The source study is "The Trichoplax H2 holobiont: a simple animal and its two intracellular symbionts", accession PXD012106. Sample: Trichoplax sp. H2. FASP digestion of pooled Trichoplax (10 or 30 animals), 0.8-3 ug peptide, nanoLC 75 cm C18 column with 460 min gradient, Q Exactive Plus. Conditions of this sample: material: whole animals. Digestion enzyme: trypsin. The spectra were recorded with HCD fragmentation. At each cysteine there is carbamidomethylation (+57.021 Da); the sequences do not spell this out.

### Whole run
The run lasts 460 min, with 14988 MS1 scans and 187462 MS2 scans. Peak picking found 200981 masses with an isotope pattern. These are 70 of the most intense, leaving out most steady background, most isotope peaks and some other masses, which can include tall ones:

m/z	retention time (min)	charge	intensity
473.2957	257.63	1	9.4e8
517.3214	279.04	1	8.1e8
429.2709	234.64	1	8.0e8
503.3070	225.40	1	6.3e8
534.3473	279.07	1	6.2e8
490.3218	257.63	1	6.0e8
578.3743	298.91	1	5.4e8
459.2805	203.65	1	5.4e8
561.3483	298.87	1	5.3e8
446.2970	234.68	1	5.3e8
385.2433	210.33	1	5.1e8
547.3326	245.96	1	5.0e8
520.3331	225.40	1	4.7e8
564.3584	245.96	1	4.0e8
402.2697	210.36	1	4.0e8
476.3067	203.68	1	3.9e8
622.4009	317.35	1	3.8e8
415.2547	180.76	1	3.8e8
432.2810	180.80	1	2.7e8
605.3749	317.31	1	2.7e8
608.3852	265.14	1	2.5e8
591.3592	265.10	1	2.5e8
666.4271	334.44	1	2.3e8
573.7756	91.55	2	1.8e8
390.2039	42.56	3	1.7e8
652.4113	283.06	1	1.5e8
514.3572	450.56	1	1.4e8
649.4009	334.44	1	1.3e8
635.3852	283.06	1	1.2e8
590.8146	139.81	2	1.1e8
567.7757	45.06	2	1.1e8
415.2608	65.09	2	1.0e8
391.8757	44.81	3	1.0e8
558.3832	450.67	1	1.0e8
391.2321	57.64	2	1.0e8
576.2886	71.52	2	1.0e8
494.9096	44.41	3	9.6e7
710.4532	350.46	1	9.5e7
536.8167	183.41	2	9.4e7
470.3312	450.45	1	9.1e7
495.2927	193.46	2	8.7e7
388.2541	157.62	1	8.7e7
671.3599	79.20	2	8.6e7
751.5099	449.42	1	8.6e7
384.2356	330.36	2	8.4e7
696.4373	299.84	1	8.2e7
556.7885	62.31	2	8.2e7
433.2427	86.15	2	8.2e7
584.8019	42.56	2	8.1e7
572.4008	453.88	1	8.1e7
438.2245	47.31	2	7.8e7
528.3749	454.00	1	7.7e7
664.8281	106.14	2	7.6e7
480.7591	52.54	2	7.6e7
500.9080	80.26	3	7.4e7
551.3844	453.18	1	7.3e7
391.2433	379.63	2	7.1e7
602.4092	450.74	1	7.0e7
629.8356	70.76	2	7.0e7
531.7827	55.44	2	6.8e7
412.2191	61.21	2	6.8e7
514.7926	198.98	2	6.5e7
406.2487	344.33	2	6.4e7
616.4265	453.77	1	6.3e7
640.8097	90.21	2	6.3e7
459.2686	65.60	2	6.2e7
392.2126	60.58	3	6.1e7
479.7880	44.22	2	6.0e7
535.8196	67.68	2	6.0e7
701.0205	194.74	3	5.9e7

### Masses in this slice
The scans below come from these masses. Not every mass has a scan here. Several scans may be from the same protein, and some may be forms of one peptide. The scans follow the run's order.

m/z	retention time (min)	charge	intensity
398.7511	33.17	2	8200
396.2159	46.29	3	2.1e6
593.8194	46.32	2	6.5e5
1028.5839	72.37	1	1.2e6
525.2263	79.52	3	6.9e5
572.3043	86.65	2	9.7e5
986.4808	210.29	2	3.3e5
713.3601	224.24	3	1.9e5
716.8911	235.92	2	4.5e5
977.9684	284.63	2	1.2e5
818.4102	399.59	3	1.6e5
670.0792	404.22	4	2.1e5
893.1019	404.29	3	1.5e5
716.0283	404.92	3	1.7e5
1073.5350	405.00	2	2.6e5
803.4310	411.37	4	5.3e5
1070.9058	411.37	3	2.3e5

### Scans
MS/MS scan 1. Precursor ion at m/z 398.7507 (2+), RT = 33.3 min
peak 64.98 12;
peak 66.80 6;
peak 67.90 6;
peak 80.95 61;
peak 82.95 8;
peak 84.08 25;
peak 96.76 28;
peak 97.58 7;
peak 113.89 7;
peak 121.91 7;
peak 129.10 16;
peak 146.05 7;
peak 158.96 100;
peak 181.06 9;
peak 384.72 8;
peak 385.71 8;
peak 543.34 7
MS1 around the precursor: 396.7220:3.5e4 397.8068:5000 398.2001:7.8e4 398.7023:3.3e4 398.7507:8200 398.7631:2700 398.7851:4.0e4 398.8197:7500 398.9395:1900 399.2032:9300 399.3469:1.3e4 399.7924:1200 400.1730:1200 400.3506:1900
Assigned peaks: 84.08 Imm-K-NH3; 129.10 y1-H2O
Peptide call: KPPVVEK
Estimated probability: 0.45
Not ruled out: anything else (0.55)
Source protein: Leucine-rich repeat and IQ domain-containing protein 3 (TRIADDRAFT_53197, B3RNK4, Trichoplax adhaerens), if the peptide is right

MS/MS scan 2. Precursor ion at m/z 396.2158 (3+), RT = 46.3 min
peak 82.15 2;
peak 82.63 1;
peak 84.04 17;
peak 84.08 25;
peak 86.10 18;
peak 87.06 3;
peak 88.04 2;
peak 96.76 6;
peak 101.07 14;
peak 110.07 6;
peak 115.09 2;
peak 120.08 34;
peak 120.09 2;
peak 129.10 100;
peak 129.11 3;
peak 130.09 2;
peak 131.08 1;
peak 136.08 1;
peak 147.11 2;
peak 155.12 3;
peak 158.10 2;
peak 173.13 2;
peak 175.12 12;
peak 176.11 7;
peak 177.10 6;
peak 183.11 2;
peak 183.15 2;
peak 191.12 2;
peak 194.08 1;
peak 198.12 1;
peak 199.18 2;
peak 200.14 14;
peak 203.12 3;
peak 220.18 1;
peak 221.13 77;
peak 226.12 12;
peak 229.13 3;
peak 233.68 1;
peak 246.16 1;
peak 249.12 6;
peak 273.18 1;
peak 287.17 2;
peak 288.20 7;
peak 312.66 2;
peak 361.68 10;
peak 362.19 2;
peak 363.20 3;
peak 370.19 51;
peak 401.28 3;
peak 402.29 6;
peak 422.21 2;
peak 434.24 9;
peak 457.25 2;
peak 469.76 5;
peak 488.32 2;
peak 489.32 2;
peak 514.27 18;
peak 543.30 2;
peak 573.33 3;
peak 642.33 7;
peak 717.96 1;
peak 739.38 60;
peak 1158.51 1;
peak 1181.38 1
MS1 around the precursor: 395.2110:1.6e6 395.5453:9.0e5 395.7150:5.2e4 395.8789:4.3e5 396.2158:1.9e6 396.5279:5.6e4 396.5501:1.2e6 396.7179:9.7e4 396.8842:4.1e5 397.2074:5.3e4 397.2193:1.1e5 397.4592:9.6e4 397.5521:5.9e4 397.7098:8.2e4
Assigned peaks: 84.04 Imm-Q-NH3; 84.08 Imm-K-NH3; 87.06 Imm-N; 101.07 Imm-Q; 120.08 Imm-F; 129.11 Imm-R; 158.10 y1-NH3; 175.12 y1; 198.12 PQ-CO internal; 200.14 AK internal; 221.13 a2; 226.12 PQ internal; 229.13 y4^2; 246.16 y2; 249.12 b2; 361.68 y7-NH3^2; 370.19 y7^2; 434.24 y8^2; 457.25 y4; 469.76 y9^2; 514.27 y5; 543.30 y10^2; 642.33 y6; 739.38 y7
Peptide call: TFAKPQGPNAR
Estimated probability: 0.99
Not ruled out: none found
Source protein: Twinfilin (TRIADDRAFT_50159, B3RUU2, Trichoplax adhaerens)

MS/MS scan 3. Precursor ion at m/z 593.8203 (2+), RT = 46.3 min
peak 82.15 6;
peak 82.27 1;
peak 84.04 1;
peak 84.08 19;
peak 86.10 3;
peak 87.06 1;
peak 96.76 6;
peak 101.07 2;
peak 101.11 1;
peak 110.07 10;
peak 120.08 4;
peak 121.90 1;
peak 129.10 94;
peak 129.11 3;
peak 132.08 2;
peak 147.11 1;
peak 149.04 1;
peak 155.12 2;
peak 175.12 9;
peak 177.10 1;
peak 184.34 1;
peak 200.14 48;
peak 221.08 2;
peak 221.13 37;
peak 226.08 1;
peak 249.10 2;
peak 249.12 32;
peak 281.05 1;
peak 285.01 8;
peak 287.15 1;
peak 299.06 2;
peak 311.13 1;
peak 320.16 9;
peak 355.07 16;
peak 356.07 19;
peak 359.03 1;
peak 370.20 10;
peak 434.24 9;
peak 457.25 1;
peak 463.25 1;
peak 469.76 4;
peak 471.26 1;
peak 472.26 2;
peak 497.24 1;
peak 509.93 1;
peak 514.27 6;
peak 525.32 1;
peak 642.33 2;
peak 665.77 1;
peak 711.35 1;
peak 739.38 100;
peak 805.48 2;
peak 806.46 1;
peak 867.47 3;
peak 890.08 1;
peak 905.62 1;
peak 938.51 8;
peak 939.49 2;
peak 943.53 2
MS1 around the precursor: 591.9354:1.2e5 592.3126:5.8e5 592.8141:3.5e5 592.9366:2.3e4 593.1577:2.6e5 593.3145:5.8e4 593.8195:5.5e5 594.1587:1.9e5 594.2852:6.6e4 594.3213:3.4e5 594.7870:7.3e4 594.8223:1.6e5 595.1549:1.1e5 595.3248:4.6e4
Same neutral mass as scan 2, in a different charge state and at about the same time. Recurring here: scan 2's y1, y4, y5, y6, y7, y7^2, y8^2 and y9^2.
Assigned peaks: 84.04 Imm-Q-NH3; 84.08 Imm-K-NH3; 87.06 Imm-N; 101.07 Imm-Q; 101.11 Imm-K; 120.08 Imm-F; 129.11 Imm-R; 175.12 y1; 200.14 AK internal; 221.13 a2; 249.12 b2; 320.16 b3; 370.20 y7^2; 434.24 y8^2; 457.25 y4; 469.76 y9^2; 497.24 y5-NH3; 514.27 y5; 642.33 y6; 739.38 y7; 867.47 y8; 938.51 y9
Peptide call: TFAKPQGPNAR
Estimated probability: 0.99
Not ruled out: none found
Source protein: Twinfilin (TRIADDRAFT_50159, B3RUU2, Trichoplax adhaerens)

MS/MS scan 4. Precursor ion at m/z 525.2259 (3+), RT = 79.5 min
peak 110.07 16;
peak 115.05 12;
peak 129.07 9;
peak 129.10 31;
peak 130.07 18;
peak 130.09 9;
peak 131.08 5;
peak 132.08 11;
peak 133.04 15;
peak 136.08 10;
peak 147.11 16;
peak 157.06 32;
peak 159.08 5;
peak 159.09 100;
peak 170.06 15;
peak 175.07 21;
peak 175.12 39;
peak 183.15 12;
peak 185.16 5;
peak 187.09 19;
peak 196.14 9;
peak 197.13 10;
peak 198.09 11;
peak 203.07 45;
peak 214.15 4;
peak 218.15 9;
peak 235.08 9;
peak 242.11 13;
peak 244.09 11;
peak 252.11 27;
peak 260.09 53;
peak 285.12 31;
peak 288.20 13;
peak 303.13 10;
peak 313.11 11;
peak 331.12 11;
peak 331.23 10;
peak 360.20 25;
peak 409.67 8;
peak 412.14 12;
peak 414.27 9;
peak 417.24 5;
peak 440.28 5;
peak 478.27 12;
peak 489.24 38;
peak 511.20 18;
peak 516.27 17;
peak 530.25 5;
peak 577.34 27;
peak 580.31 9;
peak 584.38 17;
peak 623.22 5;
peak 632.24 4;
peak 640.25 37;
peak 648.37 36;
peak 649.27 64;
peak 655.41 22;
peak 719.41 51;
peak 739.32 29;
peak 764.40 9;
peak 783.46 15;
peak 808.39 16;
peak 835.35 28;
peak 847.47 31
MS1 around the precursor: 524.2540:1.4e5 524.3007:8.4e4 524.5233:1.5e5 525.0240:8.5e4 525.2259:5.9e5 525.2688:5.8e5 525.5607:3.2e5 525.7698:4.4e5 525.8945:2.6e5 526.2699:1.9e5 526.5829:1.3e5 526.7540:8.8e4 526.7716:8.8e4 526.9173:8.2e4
Assigned peaks: 110.07 Imm-H; 133.04 Imm-C(cam); 159.09 Imm-W; 175.12 y1; 235.08 b2-NH3; 252.11 b2; 360.20 y3; 409.67 y6-NH3^2; 412.14 b3; 489.24 y4; 511.20 b4; 623.22 b5-NH3; 632.24 y5-NH3; 640.25 b5; 649.27 y5; 739.32 b6; 835.35 y6
Peptide call: NHCVEVWCENAR
Estimated probability: 0.99
Not ruled out: none found
Source protein: Mitochondrial genome maintenance protein MGM101 (TRIADDRAFT_55661, B3RVI1, Trichoplax adhaerens)
Probably co-isolated: SDGAAAVM[Oxidation]LAK (2+), giving 147.11 y1; 203.07 b2; 218.15 y2; 260.09 b3; 331.12 b4; 331.23 y3; 478.27 y4; 577.34 y5; 648.37 y6; 719.41 y7; 847.47 y9

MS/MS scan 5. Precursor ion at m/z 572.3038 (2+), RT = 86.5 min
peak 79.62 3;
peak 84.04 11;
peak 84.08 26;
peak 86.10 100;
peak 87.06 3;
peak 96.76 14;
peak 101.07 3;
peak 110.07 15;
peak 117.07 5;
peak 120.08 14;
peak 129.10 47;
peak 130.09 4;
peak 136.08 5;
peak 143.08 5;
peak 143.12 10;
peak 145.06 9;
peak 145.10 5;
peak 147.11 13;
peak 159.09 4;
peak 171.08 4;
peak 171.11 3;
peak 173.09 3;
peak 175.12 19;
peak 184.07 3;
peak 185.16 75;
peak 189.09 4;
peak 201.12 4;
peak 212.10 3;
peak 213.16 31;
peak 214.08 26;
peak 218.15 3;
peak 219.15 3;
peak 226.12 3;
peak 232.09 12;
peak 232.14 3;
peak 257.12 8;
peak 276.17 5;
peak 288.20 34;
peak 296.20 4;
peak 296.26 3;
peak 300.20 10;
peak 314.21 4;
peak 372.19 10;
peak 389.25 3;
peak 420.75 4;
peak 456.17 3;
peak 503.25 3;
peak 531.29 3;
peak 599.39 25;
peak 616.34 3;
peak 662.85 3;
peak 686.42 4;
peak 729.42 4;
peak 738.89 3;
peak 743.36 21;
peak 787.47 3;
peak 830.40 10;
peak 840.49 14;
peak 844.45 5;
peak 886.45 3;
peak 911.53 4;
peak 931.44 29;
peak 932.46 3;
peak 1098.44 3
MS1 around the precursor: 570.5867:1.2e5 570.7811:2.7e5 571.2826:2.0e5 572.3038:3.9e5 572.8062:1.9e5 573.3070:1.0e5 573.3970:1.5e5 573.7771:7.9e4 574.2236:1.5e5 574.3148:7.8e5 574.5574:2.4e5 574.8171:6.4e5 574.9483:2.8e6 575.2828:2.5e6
Assigned peaks: 84.04 Imm-Q-NH3; 86.10 Imm-L/I; 101.07 Imm-Q; 171.08 TS-H2O internal; 175.12 y1; 185.16 a2; 189.09 TS internal; 201.12 VT internal; 213.16 b2; 288.20 y2; 296.20 b3-H2O; 314.21 b3; 372.19 y6^2; 456.17 PDQD internal; 531.29 y4; 743.36 y6; 830.40 y7; 931.44 y8
Peptide call: IVTSPDQDIR
Estimated probability: 0.99
Not ruled out: none found
Source protein: Cytochrome P450 (TRIADDRAFT_56953, B3RX09, Trichoplax adhaerens)

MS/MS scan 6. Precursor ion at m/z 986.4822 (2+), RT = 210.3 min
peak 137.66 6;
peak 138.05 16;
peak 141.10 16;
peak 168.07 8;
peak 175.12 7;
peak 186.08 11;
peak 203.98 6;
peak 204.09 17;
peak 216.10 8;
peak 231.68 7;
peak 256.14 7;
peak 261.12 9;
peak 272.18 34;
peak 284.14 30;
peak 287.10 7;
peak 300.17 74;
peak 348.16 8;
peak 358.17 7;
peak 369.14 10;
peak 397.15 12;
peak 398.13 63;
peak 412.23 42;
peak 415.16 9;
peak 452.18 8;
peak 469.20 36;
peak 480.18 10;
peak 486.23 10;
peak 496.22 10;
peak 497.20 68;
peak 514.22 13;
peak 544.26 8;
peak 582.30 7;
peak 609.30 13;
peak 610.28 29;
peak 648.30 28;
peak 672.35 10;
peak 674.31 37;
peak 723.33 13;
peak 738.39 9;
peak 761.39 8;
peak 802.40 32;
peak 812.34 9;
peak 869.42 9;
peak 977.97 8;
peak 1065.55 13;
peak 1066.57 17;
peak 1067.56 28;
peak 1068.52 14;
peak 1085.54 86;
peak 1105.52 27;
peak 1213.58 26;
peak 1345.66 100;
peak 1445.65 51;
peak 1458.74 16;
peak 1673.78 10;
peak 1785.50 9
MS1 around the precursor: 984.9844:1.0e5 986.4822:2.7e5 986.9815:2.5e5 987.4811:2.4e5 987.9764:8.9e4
Assigned peaks: 216.10 QS internal; 256.14 PW-CO internal; 261.12 y2; 284.14 PW internal; 287.10 GND internal; 348.16 y3; 397.15 b4-H2O; 398.13 b4-NH3; 412.23 PWK internal; 415.16 b4; 486.23 y8-NH3^2; 496.22 b5-H2O; 497.20 b5-NH3; 514.22 b5; 544.26 PYPW internal; 609.30 b6-H2O; 610.28 b6-NH3; 672.35 PYPWK internal; 674.31 y6; 738.39 PWKPTQ internal; 802.40 y7; 869.42 b8-H2O; 977.97 p-NH3^2; 1068.52 y9-NH3; 1085.54 y9; 1345.66 y11; 1458.74 y12
Peptide call: QGNDVLPYPWKPTQSQN
Estimated probability: 0.99
Not ruled out: none found
Source protein: Mitochondrial genome maintenance protein MGM101 (TRIADDRAFT_55661, B3RVI1, Trichoplax adhaerens)

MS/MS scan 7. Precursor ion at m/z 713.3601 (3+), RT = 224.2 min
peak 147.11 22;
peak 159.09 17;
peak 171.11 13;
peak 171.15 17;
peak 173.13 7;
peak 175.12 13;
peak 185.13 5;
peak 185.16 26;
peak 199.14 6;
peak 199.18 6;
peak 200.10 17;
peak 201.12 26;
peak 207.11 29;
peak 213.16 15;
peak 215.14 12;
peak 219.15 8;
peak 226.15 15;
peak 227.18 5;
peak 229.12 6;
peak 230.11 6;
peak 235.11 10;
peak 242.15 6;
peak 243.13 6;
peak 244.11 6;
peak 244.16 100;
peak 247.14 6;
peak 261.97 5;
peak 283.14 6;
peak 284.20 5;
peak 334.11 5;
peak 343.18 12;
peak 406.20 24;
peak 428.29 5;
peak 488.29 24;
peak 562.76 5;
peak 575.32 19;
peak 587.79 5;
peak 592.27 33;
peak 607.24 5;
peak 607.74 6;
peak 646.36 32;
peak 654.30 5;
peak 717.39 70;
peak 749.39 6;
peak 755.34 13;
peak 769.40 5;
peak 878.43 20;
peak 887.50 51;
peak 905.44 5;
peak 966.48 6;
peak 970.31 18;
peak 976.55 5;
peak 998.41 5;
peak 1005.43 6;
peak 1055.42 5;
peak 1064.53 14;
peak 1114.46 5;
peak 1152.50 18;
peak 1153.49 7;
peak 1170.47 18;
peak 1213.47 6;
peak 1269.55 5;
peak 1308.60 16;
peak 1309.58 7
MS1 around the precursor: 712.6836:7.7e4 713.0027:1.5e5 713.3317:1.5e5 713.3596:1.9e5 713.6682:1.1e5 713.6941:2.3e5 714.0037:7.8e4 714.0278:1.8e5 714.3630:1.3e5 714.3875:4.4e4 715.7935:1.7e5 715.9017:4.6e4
Assigned peaks: 147.11 y1; 171.11 GI internal; 173.13 a2; 185.13 IA internal; 201.12 b2; 219.15 FV-CO internal; 226.15 y2-H2O; 230.11 AAS internal; 242.15 GIA internal; 244.16 y2; 247.14 FV internal; 488.29 y4; 575.32 y5; 646.36 y6; 717.39 y7; 887.50 y9; 1005.43 b9; 1152.50 b10; 1308.60 b12
Peptide call: LSDTTEKDDFVGIAASPFPK
Estimated probability: 0.99
Not ruled out: none found
Source protein: Mitochondrial genome maintenance protein MGM101 (TRIADDRAFT_55661, B3RVI1, Trichoplax adhaerens)
Probably co-isolated: AQNIGWVVVGDENYGEGSSR (3+), giving 175.12 y1; 200.10 b2; 406.20 y4; 592.27 y6; 755.34 y7; 769.40 b7; 998.41 y9; 1170.47 y11

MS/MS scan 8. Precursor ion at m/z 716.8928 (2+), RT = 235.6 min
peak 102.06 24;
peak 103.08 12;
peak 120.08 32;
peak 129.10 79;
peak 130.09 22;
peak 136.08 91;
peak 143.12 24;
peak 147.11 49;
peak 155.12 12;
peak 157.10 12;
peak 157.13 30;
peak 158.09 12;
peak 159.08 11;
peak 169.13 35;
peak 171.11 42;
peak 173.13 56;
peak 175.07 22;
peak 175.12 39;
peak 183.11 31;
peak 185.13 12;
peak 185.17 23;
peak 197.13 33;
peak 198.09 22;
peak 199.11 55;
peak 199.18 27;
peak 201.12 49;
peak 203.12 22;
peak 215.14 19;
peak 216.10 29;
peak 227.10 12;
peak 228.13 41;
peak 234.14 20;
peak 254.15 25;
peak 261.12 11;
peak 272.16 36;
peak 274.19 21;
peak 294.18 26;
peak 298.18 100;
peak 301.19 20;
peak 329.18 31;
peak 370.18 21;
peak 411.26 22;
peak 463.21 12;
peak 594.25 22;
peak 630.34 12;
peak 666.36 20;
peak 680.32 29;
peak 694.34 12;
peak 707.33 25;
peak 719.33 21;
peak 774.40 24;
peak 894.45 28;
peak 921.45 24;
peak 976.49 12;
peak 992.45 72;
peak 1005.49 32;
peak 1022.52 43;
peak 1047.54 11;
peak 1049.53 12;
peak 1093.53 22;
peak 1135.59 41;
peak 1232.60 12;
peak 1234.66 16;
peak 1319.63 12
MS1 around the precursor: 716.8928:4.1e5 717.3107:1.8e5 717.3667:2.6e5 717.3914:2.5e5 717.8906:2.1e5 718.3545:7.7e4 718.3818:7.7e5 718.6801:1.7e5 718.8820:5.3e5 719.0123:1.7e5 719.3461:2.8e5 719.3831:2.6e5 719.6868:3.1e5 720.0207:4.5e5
Assigned peaks: 102.06 Imm-E; 120.08 Imm-F; 129.10 y1-H2O; 130.09 y1-NH3; 147.11 y1; 171.11 a2; 199.11 b2; 294.18 y2; 298.18 b3; 411.26 b4; 666.36 y11^2; 680.32 y5; 894.45 y7; 1005.49 y8-NH3; 1022.52 y8; 1135.59 y9; 1234.66 y10
Peptide call: TPVIQTIEEQFK
Estimated probability: 0.90
Not ruled out: none found
Source protein: Twinfilin (TRIADDRAFT_50159, B3RUU2, Trichoplax adhaerens)

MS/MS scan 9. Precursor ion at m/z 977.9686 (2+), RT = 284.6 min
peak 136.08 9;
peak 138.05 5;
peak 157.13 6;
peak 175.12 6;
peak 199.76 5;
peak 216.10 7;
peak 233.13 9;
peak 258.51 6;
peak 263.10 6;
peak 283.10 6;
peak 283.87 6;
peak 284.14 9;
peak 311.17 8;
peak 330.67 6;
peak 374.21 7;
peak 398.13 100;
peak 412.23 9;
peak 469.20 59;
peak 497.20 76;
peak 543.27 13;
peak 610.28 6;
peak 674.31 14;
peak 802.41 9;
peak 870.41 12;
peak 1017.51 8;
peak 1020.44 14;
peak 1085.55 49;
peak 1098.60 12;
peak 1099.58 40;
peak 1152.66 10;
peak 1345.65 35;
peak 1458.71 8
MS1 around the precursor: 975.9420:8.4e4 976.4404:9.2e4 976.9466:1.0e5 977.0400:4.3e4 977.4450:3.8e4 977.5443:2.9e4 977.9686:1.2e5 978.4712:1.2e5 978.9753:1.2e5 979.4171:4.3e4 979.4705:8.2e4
Against scan 6, the neutral mass is about 17.03 Da lighter. Recurring here: that scan's y6, y7, y9 and y11. Shifted by that mass: that scan's b4 to 398.13, b5 to 497.20.
Assigned peaks: 136.08 Imm-Y; 216.10 QS internal; 283.10 b3; 284.14 PW internal; 374.21 LPY internal; 398.13 b4; 412.23 PWK internal; 469.20 a5; 497.20 b5; 543.27 y9^2; 610.28 b6; 674.31 y6; 802.41 y7; 870.41 b8; 1085.55 y9; 1345.65 y11
Peptide call: [Gln->pyro-Glu]-QGNDVLPYPWKPTQSQN
Estimated probability: 0.90
Not ruled out: none found
Source protein: Mitochondrial genome maintenance protein MGM101 (TRIADDRAFT_55661, B3RVI1, Trichoplax adhaerens)

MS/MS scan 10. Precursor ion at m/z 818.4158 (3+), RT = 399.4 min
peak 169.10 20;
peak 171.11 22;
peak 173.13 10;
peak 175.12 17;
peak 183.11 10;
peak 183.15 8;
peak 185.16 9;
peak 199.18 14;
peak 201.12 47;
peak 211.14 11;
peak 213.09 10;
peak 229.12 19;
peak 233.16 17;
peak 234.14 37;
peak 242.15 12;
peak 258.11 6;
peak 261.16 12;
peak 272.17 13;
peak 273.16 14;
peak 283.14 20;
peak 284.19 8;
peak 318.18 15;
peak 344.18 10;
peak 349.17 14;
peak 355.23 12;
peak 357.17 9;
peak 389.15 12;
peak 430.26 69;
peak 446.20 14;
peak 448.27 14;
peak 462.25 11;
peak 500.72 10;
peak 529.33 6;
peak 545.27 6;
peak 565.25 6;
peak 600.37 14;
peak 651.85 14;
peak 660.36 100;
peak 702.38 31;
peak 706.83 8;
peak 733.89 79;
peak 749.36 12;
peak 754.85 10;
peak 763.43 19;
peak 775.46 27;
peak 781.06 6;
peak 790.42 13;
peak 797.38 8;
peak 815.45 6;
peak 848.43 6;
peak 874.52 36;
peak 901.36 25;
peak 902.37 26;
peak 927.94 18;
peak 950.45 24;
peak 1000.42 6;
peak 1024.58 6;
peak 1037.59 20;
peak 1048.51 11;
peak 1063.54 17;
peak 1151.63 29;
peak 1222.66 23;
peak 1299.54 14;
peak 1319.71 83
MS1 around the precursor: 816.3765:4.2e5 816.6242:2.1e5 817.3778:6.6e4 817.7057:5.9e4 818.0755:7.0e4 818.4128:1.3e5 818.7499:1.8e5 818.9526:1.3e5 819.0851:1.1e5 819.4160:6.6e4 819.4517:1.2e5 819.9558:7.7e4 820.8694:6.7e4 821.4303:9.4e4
Assigned peaks: 234.14 y2; 430.26 y4; 500.72 b8^2; 529.33 y5; 565.25 b9^2; 600.37 y6; 706.83 b12-H2O^2; 763.43 y7; 901.36 b7; 902.37 b7 iso1; 1000.42 b8; 1299.54 b11-H2O
Peptide call: HIYEDNEVESTIFIYAVPVSK
Estimated probability: 0.90
Not ruled out: none found
Source protein: Twinfilin (TRIADDRAFT_50159, B3RUU2, Trichoplax adhaerens)

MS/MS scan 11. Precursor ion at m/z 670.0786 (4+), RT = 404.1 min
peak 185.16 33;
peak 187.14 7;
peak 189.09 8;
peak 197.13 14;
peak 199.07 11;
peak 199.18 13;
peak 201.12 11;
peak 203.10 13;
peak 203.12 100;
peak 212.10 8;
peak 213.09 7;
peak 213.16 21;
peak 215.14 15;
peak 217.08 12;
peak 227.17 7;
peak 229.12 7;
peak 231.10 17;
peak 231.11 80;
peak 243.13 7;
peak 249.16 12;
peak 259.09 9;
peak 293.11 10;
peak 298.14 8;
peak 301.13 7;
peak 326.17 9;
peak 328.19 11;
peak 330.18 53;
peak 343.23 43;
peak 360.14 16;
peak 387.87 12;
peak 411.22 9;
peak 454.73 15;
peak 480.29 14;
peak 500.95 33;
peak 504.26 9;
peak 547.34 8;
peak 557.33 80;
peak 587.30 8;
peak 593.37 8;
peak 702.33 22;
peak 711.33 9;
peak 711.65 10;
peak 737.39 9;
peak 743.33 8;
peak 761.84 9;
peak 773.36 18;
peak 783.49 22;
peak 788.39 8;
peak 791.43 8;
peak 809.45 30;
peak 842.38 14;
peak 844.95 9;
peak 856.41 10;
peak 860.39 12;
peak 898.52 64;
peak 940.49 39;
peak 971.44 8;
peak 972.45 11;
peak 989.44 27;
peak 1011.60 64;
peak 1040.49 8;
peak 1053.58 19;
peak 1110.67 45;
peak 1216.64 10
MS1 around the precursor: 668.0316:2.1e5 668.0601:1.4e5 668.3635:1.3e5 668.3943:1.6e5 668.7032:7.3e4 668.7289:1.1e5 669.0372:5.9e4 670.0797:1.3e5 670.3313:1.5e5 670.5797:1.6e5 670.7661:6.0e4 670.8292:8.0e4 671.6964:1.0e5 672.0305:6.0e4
Assigned peaks: 343.23 y3; 360.14 TEE internal; 480.29 y4; 587.30 b5; 593.37 y5; 702.33 b6; 773.36 b7; 788.39 y13^2; 791.43 y7-H2O; 809.45 y7; 842.38 b8-H2O; 860.39 b8; 940.49 y8; 989.44 b9; 1053.58 y9; 1216.64 y10
Peptide call: KLETDDASELTEEYIMSEIHPVK
Estimated probability: 0.99
Not ruled out: none found
Source protein: Twinfilin (TRIADDRAFT_50159, B3RUU2, Trichoplax adhaerens)
Probably co-isolated: MVVLDLIPEAIK (2+), giving 231.11 b2; 330.18 b3; 557.33 y5; 783.49 y7; 898.52 y8; 1011.60 y9; 1110.67 y10

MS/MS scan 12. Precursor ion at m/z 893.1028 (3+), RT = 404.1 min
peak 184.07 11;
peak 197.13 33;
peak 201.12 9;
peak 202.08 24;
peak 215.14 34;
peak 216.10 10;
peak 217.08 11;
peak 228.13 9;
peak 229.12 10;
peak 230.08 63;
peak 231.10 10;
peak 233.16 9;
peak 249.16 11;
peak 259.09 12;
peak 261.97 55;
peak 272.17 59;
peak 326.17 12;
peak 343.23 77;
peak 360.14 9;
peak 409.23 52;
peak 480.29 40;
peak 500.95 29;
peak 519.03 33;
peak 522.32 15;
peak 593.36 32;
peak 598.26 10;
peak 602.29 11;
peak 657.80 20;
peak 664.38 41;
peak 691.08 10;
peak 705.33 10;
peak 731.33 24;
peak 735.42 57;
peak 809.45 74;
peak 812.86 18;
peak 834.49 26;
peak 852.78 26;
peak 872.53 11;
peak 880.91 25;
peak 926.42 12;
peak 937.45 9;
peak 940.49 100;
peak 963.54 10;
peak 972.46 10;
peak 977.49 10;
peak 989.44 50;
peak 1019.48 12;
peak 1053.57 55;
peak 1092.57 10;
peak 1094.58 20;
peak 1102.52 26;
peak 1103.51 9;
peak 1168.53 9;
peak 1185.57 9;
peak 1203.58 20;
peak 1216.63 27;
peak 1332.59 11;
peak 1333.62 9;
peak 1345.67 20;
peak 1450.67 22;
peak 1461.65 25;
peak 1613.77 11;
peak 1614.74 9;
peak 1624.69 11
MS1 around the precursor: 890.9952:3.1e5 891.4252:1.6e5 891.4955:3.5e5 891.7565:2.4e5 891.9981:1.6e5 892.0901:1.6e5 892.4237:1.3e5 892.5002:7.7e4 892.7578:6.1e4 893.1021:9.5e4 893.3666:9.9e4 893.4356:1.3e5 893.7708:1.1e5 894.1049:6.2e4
The same neutral mass as scan 11, in a different charge state and at about the same time. The peaks in common include scan 11's b9, y3, y4, y7, y8, y9 and y10.
Assigned peaks: 197.13 PV internal; 215.14 LT internal; 217.08 TD internal; 231.10 ET internal; 259.09 EE internal; 343.23 y3; 360.14 TEE internal; 480.29 y4; 602.29 b11^2; 657.80 b12-H2O^2; 731.33 b13^2; 809.45 y7; 812.86 b14^2; 940.49 y8; 989.44 b9; 1053.57 y9; 1102.52 b10; 1103.51 y19^2; 1216.63 y10; 1345.67 y11; 1461.65 b13
Peptide call: KLETDDASELTEEYIMSEIHPVK
Estimated probability: 0.99
Not ruled out: none found
Source protein: Twinfilin (TRIADDRAFT_50159, B3RUU2, Trichoplax adhaerens)

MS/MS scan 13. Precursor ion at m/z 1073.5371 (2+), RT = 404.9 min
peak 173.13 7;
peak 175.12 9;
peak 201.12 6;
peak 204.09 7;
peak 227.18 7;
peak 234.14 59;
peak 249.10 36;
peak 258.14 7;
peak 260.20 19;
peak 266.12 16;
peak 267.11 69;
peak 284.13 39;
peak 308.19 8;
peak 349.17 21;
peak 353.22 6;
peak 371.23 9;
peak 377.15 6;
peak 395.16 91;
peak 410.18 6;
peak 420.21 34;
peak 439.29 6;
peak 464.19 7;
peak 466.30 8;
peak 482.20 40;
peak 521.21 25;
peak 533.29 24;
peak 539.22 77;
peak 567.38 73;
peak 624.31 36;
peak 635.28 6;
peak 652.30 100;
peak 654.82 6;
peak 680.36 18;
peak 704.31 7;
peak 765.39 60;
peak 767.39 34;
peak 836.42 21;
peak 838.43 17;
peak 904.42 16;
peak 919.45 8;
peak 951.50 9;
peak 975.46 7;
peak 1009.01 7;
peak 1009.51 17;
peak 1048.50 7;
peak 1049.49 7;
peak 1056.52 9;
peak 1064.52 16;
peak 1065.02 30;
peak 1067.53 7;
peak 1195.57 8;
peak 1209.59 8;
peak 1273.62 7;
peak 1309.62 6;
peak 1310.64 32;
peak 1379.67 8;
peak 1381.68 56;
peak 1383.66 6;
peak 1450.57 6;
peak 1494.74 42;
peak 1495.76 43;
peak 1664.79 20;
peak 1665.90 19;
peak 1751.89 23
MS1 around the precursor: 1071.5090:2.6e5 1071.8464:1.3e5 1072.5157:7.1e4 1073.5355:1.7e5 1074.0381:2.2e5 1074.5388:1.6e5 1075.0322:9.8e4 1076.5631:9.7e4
Assigned peaks: 227.18 II internal; 234.14 y2; 249.10 b2-H2O; 258.14 SGI internal; 266.12 HQ internal; 267.11 b2; 349.17 y3; 371.23 SGII internal; 377.15 b3-H2O; 395.16 b3; 410.18 HQSG internal; 420.21 y4; 464.19 b4-H2O; 482.20 b4; 521.21 b5-H2O; 533.29 y5; 539.22 b5; 624.31 a6; 635.28 b6-NH3; 652.30 b6; 654.82 b12^2; 680.36 y6; 765.39 b7; 767.39 y7; 836.42 b8; 838.43 y8; 919.45 b9-H2O; 951.50 y9; 1009.01 y19^2; 1048.50 b10-H2O; 1049.49 b10-NH3; 1064.52 p-H2O^2; 1065.02 p-NH3^2; 1209.59 y11; 1310.64 y12; 1379.67 b13; 1381.68 y13; 1494.74 y14; 1751.89 y17
Peptide call: [Acetyl]-SHQSGIIATEELASFLADSK
Estimated probability: 0.99
Not ruled out: none found
Source protein: Twinfilin (TRIADDRAFT_50159, B3RUU2, Trichoplax adhaerens)

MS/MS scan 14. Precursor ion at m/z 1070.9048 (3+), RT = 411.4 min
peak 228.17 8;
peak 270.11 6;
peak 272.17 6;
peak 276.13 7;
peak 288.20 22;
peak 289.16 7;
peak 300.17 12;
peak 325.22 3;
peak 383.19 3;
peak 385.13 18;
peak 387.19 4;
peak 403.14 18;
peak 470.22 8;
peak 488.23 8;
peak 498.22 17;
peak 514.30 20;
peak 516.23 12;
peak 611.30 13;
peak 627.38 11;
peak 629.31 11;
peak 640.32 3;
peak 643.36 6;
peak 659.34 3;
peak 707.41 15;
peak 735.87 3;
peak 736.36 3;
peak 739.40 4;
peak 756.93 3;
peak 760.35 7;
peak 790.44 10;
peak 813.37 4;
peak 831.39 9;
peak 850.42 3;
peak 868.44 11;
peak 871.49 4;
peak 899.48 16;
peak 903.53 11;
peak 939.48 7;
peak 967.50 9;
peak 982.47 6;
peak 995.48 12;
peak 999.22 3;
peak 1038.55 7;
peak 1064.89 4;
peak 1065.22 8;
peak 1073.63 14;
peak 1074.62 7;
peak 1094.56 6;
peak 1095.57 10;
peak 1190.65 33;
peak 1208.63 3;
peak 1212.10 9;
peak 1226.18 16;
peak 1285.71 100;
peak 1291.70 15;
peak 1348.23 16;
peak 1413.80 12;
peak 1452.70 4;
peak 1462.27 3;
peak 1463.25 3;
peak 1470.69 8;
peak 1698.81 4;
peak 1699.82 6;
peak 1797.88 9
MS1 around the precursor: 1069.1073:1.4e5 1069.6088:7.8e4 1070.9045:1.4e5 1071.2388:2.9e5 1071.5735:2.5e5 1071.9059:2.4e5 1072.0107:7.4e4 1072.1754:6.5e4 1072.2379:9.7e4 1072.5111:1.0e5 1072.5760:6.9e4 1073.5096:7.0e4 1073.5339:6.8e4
Assigned peaks: 228.17 VK internal; 270.11 b3-H2O; 288.20 y2; 325.22 PVK internal; 383.19 PDGL internal; 385.13 b4-H2O; 387.19 SADI internal; 403.14 b4; 488.23 a5; 498.22 b5-H2O; 514.30 y4; 516.23 b5; 611.30 b6-H2O; 627.38 y5; 629.31 b6; 640.32 PVKAED internal; 643.36 y11^2; 659.34 PDGLLY internal; 707.41 y12^2; 735.87 b14^2; 756.93 y13^2; 760.35 b7; 790.44 y6; 813.37 b8-H2O; 831.39 b8; 903.53 y7; 1064.89 p-H2O^3; 1065.22 p-NH3^3; 1073.63 y9; 1190.65 y21^2; 1208.63 b12-H2O; 1226.18 y22^2; 1285.71 y11; 1291.70 y23^2; 1348.23 y24^2; 1413.80 y12; 1452.70 b14-H2O; 1470.69 b14; 1698.81 b16; 1699.82 b16 iso1; 1797.88 b17
Peptide call: ESADILMAPVKAEDVEVKPDGLLYLPEIR
Estimated probability: 0.99
Not ruled out: none found
Source protein: Mitochondrial genome maintenance protein MGM101 (TRIADDRAFT_55661, B3RVI1, Trichoplax adhaerens)

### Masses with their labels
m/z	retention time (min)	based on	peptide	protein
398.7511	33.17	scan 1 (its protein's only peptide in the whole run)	KPPVVEK (only a guess)	Leucine-rich repeat and IQ domain-containing protein 3 (B3RNK4), if the peptide is right (rests on one peptide)
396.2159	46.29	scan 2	TFAKPQGPNAR	Twinfilin (B3RUU2)
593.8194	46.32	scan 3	TFAKPQGPNAR	Twinfilin (B3RUU2)
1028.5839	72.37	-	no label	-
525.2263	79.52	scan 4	NHCVEVWCENAR	Mitochondrial genome maintenance protein MGM101 (B3RVI1)
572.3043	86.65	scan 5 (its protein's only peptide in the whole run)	IVTSPDQDIR	Cytochrome P450 (B3RX09) (rests on one peptide)
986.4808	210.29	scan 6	QGNDVLPYPWKPTQSQN	Mitochondrial genome maintenance protein MGM101 (B3RVI1)
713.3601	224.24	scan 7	LSDTTEKDDFVGIAASPFPK	Mitochondrial genome maintenance protein MGM101 (B3RVI1)
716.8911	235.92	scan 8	TPVIQTIEEQFK	Twinfilin (B3RUU2)
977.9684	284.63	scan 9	[Gln->pyro-Glu]-QGNDVLPYPWKPTQSQN	Mitochondrial genome maintenance protein MGM101 (B3RVI1)
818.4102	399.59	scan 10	HIYEDNEVESTIFIYAVPVSK	Twinfilin (B3RUU2)
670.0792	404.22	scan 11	KLETDDASELTEEYIMSEIHPVK	Twinfilin (B3RUU2)
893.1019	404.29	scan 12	KLETDDASELTEEYIMSEIHPVK	Twinfilin (B3RUU2)
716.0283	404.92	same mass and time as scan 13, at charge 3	[Acetyl]-SHQSGIIATEELASFLADSK	Twinfilin (B3RUU2)
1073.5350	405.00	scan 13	[Acetyl]-SHQSGIIATEELASFLADSK	Twinfilin (B3RUU2)
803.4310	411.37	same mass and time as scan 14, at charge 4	ESADILMAPVKAEDVEVKPDGLLYLPEIR	Mitochondrial genome maintenance protein MGM101 (B3RVI1)
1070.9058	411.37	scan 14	ESADILMAPVKAEDVEVKPDGLLYLPEIR	Mitochondrial genome maintenance protein MGM101 (B3RVI1)

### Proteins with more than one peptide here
- Scans 2, 3, 8, 10, 11, 12 and 13: 5 peptides of Twinfilin (TRIADDRAFT_50159, B3RUU2, Trichoplax adhaerens). These scans cover residues 2-21, 228-248, 262-273, 279-301 and 307-317 of its 326 residues.
- Scans 4, 6, 7, 9 and 14: 4 peptides of Mitochondrial genome maintenance protein MGM101 (TRIADDRAFT_55661, B3RVI1, Trichoplax adhaerens). These scans cover residues 51-99, 201-212 and 226-242 of its 242 residues.